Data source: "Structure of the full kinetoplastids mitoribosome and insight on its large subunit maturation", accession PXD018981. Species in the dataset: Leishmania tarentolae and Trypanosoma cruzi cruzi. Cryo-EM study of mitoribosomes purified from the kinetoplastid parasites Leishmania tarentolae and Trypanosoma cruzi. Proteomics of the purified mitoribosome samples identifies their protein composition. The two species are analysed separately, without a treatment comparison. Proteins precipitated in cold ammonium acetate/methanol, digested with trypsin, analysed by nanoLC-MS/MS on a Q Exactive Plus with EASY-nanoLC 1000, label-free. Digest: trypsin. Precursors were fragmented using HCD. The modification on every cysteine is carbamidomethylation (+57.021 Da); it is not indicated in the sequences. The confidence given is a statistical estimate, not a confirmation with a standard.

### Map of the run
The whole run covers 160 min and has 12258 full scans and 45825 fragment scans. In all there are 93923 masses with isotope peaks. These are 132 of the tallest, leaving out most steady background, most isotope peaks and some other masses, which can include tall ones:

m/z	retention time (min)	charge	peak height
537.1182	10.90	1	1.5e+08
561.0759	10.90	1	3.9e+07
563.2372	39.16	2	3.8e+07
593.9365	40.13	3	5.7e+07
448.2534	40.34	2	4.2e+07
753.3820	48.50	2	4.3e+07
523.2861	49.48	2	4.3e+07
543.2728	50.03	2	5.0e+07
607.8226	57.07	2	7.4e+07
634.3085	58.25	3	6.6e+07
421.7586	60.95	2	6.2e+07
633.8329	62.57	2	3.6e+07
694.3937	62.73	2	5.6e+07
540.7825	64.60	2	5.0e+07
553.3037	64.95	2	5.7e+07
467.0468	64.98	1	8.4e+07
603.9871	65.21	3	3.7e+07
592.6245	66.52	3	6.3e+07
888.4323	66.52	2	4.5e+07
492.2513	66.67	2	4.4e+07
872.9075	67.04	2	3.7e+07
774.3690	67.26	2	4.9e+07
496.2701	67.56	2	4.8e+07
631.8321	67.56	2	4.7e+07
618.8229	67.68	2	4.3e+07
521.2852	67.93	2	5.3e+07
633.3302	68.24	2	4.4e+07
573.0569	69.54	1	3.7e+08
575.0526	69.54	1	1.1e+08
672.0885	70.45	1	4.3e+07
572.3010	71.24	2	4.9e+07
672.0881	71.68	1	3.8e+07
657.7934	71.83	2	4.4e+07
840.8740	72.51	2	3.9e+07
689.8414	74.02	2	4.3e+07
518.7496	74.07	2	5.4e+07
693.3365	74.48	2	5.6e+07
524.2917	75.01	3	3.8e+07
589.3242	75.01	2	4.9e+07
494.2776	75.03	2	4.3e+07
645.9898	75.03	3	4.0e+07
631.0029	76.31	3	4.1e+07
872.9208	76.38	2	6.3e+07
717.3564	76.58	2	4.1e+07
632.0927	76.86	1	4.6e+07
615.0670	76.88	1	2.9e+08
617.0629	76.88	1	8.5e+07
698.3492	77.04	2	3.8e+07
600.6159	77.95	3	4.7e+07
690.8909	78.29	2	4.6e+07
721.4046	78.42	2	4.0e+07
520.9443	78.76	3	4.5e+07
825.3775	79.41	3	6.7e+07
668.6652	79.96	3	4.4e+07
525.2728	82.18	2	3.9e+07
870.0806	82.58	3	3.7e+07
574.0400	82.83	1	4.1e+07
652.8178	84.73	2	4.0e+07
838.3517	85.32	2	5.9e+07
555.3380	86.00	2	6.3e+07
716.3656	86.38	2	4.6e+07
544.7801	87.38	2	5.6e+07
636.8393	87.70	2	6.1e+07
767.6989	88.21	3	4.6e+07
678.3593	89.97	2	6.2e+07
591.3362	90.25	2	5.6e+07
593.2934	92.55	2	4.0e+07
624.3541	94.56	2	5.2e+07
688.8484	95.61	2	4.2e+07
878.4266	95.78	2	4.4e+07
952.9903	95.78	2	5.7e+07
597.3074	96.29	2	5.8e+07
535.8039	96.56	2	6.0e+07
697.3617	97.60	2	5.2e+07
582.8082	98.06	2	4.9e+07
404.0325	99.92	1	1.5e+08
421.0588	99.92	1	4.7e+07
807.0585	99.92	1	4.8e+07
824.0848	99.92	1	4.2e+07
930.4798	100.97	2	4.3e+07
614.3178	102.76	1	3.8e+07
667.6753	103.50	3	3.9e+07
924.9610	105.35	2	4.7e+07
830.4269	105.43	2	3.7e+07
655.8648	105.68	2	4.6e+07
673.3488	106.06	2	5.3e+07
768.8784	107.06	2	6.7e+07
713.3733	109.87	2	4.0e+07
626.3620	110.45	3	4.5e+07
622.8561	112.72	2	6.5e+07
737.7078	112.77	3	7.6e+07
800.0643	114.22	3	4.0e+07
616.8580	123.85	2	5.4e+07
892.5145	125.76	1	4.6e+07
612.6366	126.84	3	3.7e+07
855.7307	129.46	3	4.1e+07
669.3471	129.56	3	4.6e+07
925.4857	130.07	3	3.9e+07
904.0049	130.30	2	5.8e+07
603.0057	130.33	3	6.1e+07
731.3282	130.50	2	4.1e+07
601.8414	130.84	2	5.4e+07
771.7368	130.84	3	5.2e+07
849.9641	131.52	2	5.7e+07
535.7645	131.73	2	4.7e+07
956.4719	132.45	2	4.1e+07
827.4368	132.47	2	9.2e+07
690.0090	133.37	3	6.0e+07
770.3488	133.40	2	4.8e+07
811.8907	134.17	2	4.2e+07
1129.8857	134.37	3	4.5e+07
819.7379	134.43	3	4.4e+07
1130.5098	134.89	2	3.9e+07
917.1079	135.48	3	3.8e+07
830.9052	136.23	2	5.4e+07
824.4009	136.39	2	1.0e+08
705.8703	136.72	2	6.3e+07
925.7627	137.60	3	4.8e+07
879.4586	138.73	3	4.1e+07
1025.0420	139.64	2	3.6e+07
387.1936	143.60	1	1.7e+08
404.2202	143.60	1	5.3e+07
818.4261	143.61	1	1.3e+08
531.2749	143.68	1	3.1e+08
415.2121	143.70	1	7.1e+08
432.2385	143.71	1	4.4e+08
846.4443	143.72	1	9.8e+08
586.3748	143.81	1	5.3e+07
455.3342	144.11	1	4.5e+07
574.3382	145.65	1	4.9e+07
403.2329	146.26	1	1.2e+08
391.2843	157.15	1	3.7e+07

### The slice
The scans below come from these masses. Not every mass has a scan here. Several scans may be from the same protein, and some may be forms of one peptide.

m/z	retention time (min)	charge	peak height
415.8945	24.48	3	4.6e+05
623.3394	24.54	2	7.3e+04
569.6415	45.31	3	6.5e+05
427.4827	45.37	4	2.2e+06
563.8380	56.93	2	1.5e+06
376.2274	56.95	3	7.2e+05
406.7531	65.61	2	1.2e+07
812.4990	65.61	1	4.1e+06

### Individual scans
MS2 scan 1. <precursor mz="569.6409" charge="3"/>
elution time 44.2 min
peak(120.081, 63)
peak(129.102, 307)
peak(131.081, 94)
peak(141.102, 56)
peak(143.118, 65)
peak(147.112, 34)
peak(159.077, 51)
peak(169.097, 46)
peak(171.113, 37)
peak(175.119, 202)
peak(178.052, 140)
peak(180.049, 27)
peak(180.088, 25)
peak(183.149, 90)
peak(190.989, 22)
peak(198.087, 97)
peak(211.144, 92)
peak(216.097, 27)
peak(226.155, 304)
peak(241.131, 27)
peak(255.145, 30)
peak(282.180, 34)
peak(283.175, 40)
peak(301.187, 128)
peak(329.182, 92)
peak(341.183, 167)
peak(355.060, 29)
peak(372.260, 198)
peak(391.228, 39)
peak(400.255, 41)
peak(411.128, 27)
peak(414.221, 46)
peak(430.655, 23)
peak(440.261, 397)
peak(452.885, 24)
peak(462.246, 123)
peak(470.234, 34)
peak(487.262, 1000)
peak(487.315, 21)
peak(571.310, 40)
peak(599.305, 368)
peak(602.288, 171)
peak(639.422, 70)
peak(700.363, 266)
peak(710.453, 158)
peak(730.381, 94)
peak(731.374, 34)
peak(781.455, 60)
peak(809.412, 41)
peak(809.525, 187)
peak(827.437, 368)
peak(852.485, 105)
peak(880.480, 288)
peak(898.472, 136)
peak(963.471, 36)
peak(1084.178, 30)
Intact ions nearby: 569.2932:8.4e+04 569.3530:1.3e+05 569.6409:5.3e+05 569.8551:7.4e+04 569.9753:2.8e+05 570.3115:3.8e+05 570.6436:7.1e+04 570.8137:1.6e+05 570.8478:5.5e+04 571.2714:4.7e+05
Matched peaks:
y4: 487.262
b5: 599.305
y7: 827.437
internal PK: 226.155
b8: 880.480
y1: 175.119
y5: 602.288
internal PKD: 341.183
y8: 898.472
b4: 462.246
a8: 852.485
internal SQ-H2O: 198.087
a2: 131.081
y6: 730.381
internal PL: 211.144
internal PL-CO: 183.149
F immonium: 120.081
internal AP-CO: 141.102
b2: 159.077
y7++: 414.221
internal AP: 169.097
a5: 571.310
y4-NH3: 470.234
internal PLA: 282.180
internal SQ: 216.097
Plausible peptides: {"SAFRHPLAPKDPSQR": "99%"}
Source protein: tRNA/rRNA methyltransferase SpoU type domain-containing protein (LtaPh_3529100, A0A640KZ34)

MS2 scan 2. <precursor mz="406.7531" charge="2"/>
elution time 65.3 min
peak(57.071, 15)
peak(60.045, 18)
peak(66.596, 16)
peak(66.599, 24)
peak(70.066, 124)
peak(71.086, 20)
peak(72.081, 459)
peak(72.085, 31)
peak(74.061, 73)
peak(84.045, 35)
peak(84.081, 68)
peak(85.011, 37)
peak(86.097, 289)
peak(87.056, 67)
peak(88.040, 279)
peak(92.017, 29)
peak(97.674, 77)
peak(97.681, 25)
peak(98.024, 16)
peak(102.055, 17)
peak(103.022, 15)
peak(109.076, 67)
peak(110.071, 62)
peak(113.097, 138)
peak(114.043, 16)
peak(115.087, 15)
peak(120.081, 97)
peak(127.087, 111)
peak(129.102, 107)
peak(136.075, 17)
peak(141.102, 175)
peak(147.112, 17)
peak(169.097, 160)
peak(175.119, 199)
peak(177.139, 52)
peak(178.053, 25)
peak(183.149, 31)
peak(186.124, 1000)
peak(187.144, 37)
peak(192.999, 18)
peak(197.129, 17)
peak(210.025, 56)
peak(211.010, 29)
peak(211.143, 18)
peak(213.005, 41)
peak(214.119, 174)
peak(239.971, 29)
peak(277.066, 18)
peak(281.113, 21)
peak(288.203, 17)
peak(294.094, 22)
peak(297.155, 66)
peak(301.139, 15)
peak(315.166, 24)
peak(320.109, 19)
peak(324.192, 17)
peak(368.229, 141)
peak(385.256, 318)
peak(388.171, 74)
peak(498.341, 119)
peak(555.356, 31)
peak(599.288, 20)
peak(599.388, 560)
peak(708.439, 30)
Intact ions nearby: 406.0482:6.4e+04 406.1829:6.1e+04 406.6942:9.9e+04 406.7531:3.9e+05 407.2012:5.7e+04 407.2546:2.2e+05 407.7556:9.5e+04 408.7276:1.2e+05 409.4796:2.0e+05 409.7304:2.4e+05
Matched peaks:
a2: 186.124
y5: 599.388
V immonium: 72.081
y3: 385.256
L/I immonium: 86.097
y1: 175.119
b2: 214.119
y3-NH3: 368.229
P immonium: 70.066
y4: 498.341
T immonium: 74.061
a1: 87.056
b3-H2O: 297.155
internal IP-CO: 183.149
b3: 315.166
internal IP: 211.143
y2: 288.203
Plausible peptides: {"NVTIPIR": "99%"}
Source protein: tRNA/rRNA methyltransferase SpoU type domain-containing protein (LtaPh_3529100, A0A640KZ34)

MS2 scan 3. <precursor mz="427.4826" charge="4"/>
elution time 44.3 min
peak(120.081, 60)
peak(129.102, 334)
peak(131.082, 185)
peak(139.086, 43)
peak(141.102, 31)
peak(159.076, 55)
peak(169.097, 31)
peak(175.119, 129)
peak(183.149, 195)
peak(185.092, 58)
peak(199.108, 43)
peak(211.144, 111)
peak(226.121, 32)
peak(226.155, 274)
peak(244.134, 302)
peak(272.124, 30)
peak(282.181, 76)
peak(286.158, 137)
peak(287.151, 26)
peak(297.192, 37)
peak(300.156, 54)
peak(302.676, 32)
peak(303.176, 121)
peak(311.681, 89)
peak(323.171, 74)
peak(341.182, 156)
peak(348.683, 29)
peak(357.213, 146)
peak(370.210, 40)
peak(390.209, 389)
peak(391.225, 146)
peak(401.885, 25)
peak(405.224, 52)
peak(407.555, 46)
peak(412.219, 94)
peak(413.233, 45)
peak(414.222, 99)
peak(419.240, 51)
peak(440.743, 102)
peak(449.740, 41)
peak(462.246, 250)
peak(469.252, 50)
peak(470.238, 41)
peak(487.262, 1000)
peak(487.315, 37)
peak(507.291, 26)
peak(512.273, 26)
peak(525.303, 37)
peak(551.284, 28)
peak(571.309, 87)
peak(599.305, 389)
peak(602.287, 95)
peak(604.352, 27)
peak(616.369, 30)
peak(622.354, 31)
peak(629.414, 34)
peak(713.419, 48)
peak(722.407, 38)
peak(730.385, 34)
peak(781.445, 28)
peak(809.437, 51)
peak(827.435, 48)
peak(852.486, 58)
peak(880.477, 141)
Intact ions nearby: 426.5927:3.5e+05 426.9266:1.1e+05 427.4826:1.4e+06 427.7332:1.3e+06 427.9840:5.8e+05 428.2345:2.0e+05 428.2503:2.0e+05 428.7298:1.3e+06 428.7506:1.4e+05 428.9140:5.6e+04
Same neutral mass as scan 1, in a different charge state and at about the same time. Shared peaks include scan 1's b5, b8, y1, y4, y5, y6, y7 and y7++.
Matched peaks:
y4: 487.262
y3: 390.209
b5: 599.305
y4++: 244.134
internal PK: 226.155
b4: 462.246
internal PL-CO: 183.149
a2: 131.082
internal PKD: 341.182
b8: 880.477
y1: 175.119
y2: 303.176
internal PL: 211.144
b8++: 440.743
y7++: 414.222
y5: 602.287
internal APKD: 412.219
a5: 571.309
internal PLA: 282.181
F immonium: 120.081
a8: 852.486
internal PS: 185.092
b2: 159.076
b5++: 300.156
b7++: 405.224
b7: 809.437
internal HPLA: 419.240
y4-H2O: 469.252
y7: 827.435
b11+++: 407.555
y8++: 449.740
y4-NH3: 470.238
y10+++: 370.210
internal APK: 297.192
y6: 730.385
internal PLAPKD: 622.354
internal AP-CO: 141.102
internal AP: 169.097
b6++: 348.683
a7: 781.445
internal AFRH: 512.273
Plausible peptides: {"SAFRHPLAPKDPSQR": "99%"}
Source protein: tRNA/rRNA methyltransferase SpoU type domain-containing protein (LtaPh_3529100, A0A640KZ34)

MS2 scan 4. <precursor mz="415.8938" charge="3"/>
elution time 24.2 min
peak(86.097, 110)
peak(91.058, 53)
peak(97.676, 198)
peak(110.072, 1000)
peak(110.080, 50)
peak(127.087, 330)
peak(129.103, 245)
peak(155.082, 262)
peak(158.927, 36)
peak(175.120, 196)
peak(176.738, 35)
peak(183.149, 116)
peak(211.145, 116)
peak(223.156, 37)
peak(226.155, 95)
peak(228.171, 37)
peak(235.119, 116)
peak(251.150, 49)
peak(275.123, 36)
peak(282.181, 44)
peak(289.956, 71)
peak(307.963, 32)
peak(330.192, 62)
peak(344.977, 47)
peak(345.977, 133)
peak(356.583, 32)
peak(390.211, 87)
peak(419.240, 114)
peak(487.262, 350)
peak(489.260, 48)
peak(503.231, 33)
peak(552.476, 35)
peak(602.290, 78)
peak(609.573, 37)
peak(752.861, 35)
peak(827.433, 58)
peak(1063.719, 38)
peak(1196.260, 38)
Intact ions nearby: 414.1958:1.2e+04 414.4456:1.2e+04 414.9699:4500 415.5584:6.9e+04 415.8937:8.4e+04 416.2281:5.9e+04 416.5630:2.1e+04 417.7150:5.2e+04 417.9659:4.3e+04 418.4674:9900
Against scan 1, this peptide measures about 461.24 Da lighter. The peaks in common include scan 1's y1, y4, y5 and y7. Moved by the same mass: scan 1's b8 to 419.240 (b4 here).
Matched peaks:
H immonium: 110.072
y4: 487.262
y1: 175.120
b2: 235.119
internal PL: 211.145
internal PL-CO: 183.149
b4: 419.240
L/I immonium: 86.097
internal PK: 226.155
y3: 390.211
y5: 602.290
b3-H2O: 330.192
y7: 827.433
internal PLA: 282.181
Plausible peptides: {"HPLAPKDPSQR": "99%"}
Source protein: tRNA/rRNA methyltransferase SpoU type domain-containing protein (LtaPh_3529100, A0A640KZ34)

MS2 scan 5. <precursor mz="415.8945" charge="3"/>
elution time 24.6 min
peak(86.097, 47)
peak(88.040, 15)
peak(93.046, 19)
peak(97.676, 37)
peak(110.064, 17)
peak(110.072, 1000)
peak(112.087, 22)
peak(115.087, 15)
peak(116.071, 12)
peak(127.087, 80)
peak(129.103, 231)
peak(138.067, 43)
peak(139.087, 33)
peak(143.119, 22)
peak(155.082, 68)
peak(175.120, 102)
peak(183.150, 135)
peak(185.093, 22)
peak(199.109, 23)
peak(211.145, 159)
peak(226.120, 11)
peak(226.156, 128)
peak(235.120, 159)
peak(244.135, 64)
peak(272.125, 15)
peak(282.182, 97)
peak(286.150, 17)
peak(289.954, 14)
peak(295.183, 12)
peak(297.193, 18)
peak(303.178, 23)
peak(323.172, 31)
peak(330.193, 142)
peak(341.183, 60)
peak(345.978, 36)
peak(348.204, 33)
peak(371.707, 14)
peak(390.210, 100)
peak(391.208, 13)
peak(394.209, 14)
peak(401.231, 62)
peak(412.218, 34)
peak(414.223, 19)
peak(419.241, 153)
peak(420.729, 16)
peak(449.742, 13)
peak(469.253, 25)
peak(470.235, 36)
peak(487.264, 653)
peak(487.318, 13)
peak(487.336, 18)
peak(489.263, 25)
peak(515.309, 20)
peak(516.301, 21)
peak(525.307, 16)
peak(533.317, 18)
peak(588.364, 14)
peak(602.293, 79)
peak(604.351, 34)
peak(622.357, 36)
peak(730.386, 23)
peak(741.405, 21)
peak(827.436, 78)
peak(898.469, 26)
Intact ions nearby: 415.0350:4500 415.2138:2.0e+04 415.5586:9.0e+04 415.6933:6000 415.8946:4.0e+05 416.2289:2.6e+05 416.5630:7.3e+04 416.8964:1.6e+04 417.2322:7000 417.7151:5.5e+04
Same precursor as scan 4 and at about the same time. The peaks in common include scan 4's b2, b4, y1, y3, y4, y5 and y7.
Matched peaks:
H immonium: 110.072
y4: 487.264
b2: 235.120
internal PL: 211.145
b4: 419.241
b3-H2O: 330.193
internal PL-CO: 183.150
internal PK: 226.156
y1: 175.120
y3: 390.210
internal PLA: 282.182
y5: 602.293
y7: 827.436
y4++: 244.135
b4-H2O: 401.231
internal PKD: 341.183
L/I immonium: 86.097
y4-NH3: 470.235
internal PLAPKD: 622.357
internal APKD: 412.218
b3: 348.204
y8: 898.469
y4-H2O: 469.253
y6: 730.386
y2: 303.178
internal PS: 185.093
R-NH3 immonium: 112.087
b7-H2O: 741.405
y7++: 414.223
internal APK: 297.193
y2-NH3: 286.150
D immonium: 88.040
y8++: 449.742
Plausible peptides: {"HPLAPKDPSQR": "99%"}
Source protein: tRNA/rRNA methyltransferase SpoU type domain-containing protein (LtaPh_3529100, A0A640KZ34)

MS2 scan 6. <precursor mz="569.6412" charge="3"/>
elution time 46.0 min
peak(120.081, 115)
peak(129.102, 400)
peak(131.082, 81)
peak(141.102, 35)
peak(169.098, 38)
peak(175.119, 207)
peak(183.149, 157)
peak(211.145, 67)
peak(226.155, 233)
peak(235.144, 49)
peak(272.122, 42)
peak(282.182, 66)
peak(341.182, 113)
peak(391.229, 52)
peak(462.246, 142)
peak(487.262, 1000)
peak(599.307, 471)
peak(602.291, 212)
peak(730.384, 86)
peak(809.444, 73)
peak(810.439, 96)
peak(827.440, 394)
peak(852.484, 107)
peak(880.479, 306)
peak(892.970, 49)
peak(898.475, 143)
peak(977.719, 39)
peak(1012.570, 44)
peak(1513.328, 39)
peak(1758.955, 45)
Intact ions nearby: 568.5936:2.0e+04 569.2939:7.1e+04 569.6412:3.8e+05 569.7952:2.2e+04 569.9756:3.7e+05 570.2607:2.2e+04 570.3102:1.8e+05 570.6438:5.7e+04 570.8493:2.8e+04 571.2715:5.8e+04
Same neutral mass as scan 3, at another charge, but 2 min later. Recurring here: scan 3's b5, b7, b8, y1, y4, y5, y6 and y7.
Matched peaks:
y4: 487.262
b5: 599.307
y7: 827.440
b8: 880.479
internal PK: 226.155
y5: 602.291
y1: 175.119
internal PL-CO: 183.149
y8: 898.475
b4: 462.246
F immonium: 120.081
internal PKD: 341.182
a8: 852.484
y14++: 810.439
y6: 730.384
a2: 131.082
b7: 809.444
internal PL: 211.145
internal PLA: 282.182
internal AP: 169.098
internal AP-CO: 141.102
Plausible peptides: {"SAFRHPLAPKDPSQR": "99%"}
Source protein: tRNA/rRNA methyltransferase SpoU type domain-containing protein (LtaPh_3529100, A0A640KZ34)

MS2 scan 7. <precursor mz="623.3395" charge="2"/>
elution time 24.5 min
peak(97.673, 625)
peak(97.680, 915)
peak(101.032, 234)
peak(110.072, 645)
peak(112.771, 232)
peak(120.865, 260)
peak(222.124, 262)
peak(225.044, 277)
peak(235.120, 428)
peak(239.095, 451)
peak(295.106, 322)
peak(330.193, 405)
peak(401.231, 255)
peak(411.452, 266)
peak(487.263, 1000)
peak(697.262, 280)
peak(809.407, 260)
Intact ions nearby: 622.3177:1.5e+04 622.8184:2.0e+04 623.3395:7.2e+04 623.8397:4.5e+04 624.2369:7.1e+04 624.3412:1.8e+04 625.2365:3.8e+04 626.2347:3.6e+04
Matched peaks:
y4: 487.263
H immonium: 110.072
b2: 235.120
b3-H2O: 330.193
b4-H2O: 401.231
Plausible peptides: {"HPLAPKDPSQR": "60%"}
Source protein: tRNA/rRNA methyltransferase SpoU type domain-containing protein (LtaPh_3529100, A0A640KZ34), if the peptide is right

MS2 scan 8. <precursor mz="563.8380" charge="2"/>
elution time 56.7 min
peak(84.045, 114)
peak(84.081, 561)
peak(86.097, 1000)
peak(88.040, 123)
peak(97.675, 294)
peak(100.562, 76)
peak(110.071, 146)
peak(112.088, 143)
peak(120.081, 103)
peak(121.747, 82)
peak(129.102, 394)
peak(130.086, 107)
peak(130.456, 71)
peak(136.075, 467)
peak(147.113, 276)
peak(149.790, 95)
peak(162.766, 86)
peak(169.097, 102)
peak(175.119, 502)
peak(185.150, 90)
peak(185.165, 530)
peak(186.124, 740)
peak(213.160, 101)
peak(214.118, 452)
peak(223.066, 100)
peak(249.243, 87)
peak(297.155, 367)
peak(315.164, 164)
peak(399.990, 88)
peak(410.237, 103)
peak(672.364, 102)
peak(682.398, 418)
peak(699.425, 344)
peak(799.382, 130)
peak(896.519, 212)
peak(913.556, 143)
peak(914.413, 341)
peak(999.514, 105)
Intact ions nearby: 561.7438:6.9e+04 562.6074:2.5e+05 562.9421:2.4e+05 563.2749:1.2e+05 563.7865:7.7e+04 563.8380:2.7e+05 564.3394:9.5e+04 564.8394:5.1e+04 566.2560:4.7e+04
Relative to scan 2, the neutral mass is about 314.17 Da heavier. The peaks in common include scan 2's b2, b3 and y1. Shifted by that mass: that scan's y3 to 699.425 (y6 here), y5 to 913.556 (y8 here).
Matched peaks:
L/I immonium: 86.097
a2: 186.124
y1: 175.119
b2: 214.118
y6-NH3: 682.398
b3-H2O: 297.155
y6: 699.425
b3: 315.164
R-NH3 immonium: 112.088
y8: 913.556
b4-H2O: 410.237
Plausible peptides: {"NVTIPIRASR": "90%"}
Source protein: tRNA/rRNA methyltransferase SpoU type domain-containing protein (LtaPh_3529100, A0A640KZ34)

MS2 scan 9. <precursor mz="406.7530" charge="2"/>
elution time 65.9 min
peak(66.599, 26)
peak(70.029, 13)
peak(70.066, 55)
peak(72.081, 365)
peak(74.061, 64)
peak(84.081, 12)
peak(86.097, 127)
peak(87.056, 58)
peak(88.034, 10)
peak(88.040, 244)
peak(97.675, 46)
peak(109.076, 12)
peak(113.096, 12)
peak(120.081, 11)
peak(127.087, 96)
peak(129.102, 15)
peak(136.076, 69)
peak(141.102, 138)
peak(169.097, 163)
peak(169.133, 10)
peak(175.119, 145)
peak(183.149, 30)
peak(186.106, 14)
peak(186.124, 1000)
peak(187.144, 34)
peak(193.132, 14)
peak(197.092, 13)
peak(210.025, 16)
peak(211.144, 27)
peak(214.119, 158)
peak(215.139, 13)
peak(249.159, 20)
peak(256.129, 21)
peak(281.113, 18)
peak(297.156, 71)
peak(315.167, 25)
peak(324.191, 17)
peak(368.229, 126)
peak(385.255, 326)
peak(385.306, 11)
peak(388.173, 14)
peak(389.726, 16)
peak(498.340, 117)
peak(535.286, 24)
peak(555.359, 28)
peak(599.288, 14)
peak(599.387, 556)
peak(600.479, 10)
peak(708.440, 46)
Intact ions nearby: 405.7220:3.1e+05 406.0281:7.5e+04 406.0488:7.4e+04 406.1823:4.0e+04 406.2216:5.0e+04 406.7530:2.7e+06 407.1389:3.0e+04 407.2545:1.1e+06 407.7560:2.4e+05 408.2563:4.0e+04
Same precursor as scan 2. The peaks in common include scan 2's b2, b3, y1, y3, y4 and y5.
Matched peaks:
a2: 186.124
y5: 599.387
V immonium: 72.081
y3: 385.255
b2: 214.119
y1: 175.119
L/I immonium: 86.097
y3-NH3: 368.229
y4: 498.340
b3-H2O: 297.156
T immonium: 74.061
a1: 87.056
P immonium: 70.066
internal TI-CO: 187.144
internal IP-CO: 183.149
internal IP: 211.144
b3: 315.167
b2-NH3: 197.092
internal TI: 215.139
Plausible peptides: {"NVTIPIR": "98%"}
Source protein: tRNA/rRNA methyltransferase SpoU type domain-containing protein (LtaPh_3529100, A0A640KZ34)

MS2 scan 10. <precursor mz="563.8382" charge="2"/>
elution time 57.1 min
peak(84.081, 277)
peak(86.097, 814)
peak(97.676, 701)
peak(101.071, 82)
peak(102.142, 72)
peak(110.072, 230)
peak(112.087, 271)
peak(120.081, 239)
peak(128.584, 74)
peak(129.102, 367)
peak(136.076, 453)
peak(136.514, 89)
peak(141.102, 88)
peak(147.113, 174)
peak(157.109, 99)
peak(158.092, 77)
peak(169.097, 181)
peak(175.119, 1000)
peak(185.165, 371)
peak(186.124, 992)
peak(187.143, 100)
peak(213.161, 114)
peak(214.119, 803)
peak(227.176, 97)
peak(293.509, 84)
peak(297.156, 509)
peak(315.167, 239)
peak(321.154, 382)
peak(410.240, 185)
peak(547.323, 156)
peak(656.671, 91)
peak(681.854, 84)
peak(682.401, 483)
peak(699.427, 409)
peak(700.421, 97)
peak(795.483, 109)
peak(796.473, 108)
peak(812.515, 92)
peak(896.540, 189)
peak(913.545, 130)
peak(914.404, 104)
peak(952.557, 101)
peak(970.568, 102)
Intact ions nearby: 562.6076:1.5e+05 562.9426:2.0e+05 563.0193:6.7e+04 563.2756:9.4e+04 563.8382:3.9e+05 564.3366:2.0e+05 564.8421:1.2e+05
The same precursor as scan 8 and at about the same time. The peaks in common include scan 8's b2, b3, y1 and y6.
Matched peaks:
y1: 175.119
a2: 186.124
L/I immonium: 86.097
b2: 214.119
b3-H2O: 297.156
y6-NH3: 682.401
y6: 699.427
R-NH3 immonium: 112.087
b3: 315.167
b4-H2O: 410.240
y7-NH3: 795.483
b9: 952.557
y1-H2O: 157.109
y7: 812.515
y1-NH3: 158.092
Plausible peptides: {"NVTIPIRASR": "90%"}
Source protein: tRNA/rRNA methyltransferase SpoU type domain-containing protein (LtaPh_3529100, A0A640KZ34)

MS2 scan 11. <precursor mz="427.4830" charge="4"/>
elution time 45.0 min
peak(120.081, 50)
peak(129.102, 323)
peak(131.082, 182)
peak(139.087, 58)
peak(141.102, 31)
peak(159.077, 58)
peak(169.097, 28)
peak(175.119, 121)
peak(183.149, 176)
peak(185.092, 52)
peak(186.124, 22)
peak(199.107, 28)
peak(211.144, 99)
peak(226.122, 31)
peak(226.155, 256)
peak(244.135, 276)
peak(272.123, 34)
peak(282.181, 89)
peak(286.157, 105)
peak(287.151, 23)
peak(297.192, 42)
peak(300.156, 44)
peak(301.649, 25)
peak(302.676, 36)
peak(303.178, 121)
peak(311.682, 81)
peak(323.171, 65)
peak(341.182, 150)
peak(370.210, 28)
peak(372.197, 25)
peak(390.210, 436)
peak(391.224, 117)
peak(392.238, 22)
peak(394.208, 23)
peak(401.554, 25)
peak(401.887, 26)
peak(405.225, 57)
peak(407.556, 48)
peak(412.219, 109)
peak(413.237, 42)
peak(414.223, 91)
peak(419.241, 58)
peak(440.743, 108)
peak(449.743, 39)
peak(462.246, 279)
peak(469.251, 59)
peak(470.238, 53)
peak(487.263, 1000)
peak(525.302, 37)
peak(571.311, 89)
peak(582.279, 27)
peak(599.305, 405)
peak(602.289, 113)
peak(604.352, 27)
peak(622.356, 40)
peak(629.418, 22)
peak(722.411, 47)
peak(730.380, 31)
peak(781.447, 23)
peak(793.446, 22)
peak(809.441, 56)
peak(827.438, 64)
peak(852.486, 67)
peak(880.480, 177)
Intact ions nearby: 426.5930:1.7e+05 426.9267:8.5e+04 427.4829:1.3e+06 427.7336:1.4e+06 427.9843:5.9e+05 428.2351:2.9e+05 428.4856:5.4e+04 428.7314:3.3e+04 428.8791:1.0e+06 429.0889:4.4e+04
Same neutral mass as scan 6, at another charge. The peaks in common include scan 6's b5, b7, b8, y1, y4, y5, y6 and y7.
Matched peaks:
y4: 487.263
y3: 390.210
b5: 599.305
b4: 462.246
y4++: 244.135
internal PK: 226.155
a2: 131.082
b8: 880.480
internal PL-CO: 183.149
internal PKD: 341.182
y1: 175.119
y2: 303.178
y5: 602.289
internal APKD: 412.219
b8++: 440.743
internal PL: 211.144
y7++: 414.223
a5: 571.311
internal PLA: 282.181
a8: 852.486
y7: 827.438
y4-H2O: 469.251
internal HPLA: 419.241
b2: 159.077
b7++: 405.225
b7: 809.441
y4-NH3: 470.238
internal PS: 185.092
F immonium: 120.081
b11+++: 407.556
b5++: 300.156
internal APK: 297.192
internal PLAPKD: 622.356
y8++: 449.743
internal AP-CO: 141.102
y6: 730.380
y10+++: 370.210
internal AP: 169.097
b5-NH3: 582.279
y3-H2O: 372.197
y5++: 301.649
a7: 781.447
Plausible peptides: {"SAFRHPLAPKDPSQR": "99%"}
Source protein: tRNA/rRNA methyltransferase SpoU type domain-containing protein (LtaPh_3529100, A0A640KZ34)

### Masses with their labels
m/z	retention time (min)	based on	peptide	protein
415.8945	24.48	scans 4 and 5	HPLAPKDPSQR	tRNA/rRNA methyltransferase SpoU type domain-containing protein (A0A640KZ34)
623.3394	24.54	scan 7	HPLAPKDPSQR (uncertain)	tRNA/rRNA methyltransferase SpoU type domain-containing protein (A0A640KZ34), if the peptide is right
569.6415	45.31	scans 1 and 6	SAFRHPLAPKDPSQR	tRNA/rRNA methyltransferase SpoU type domain-containing protein (A0A640KZ34)
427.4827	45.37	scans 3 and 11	SAFRHPLAPKDPSQR	tRNA/rRNA methyltransferase SpoU type domain-containing protein (A0A640KZ34)
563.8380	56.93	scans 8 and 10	NVTIPIRASR	tRNA/rRNA methyltransferase SpoU type domain-containing protein (A0A640KZ34)
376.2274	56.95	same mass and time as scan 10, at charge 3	NVTIPIRASR	tRNA/rRNA methyltransferase SpoU type domain-containing protein (A0A640KZ34)
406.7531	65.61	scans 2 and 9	NVTIPIR	tRNA/rRNA methyltransferase SpoU type domain-containing protein (A0A640KZ34)
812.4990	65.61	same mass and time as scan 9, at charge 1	NVTIPIR	tRNA/rRNA methyltransferase SpoU type domain-containing protein (A0A640KZ34)

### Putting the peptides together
- Scans 1, 2, 3, 4, 5, 6, 8, 9, 10 and 11: 4 peptides of tRNA/rRNA methyltransferase SpoU type domain-containing protein (LtaPh_3529100, A0A640KZ34). These scans cover residues 140-164 of its 695 residues. Scan 7 may belong here too.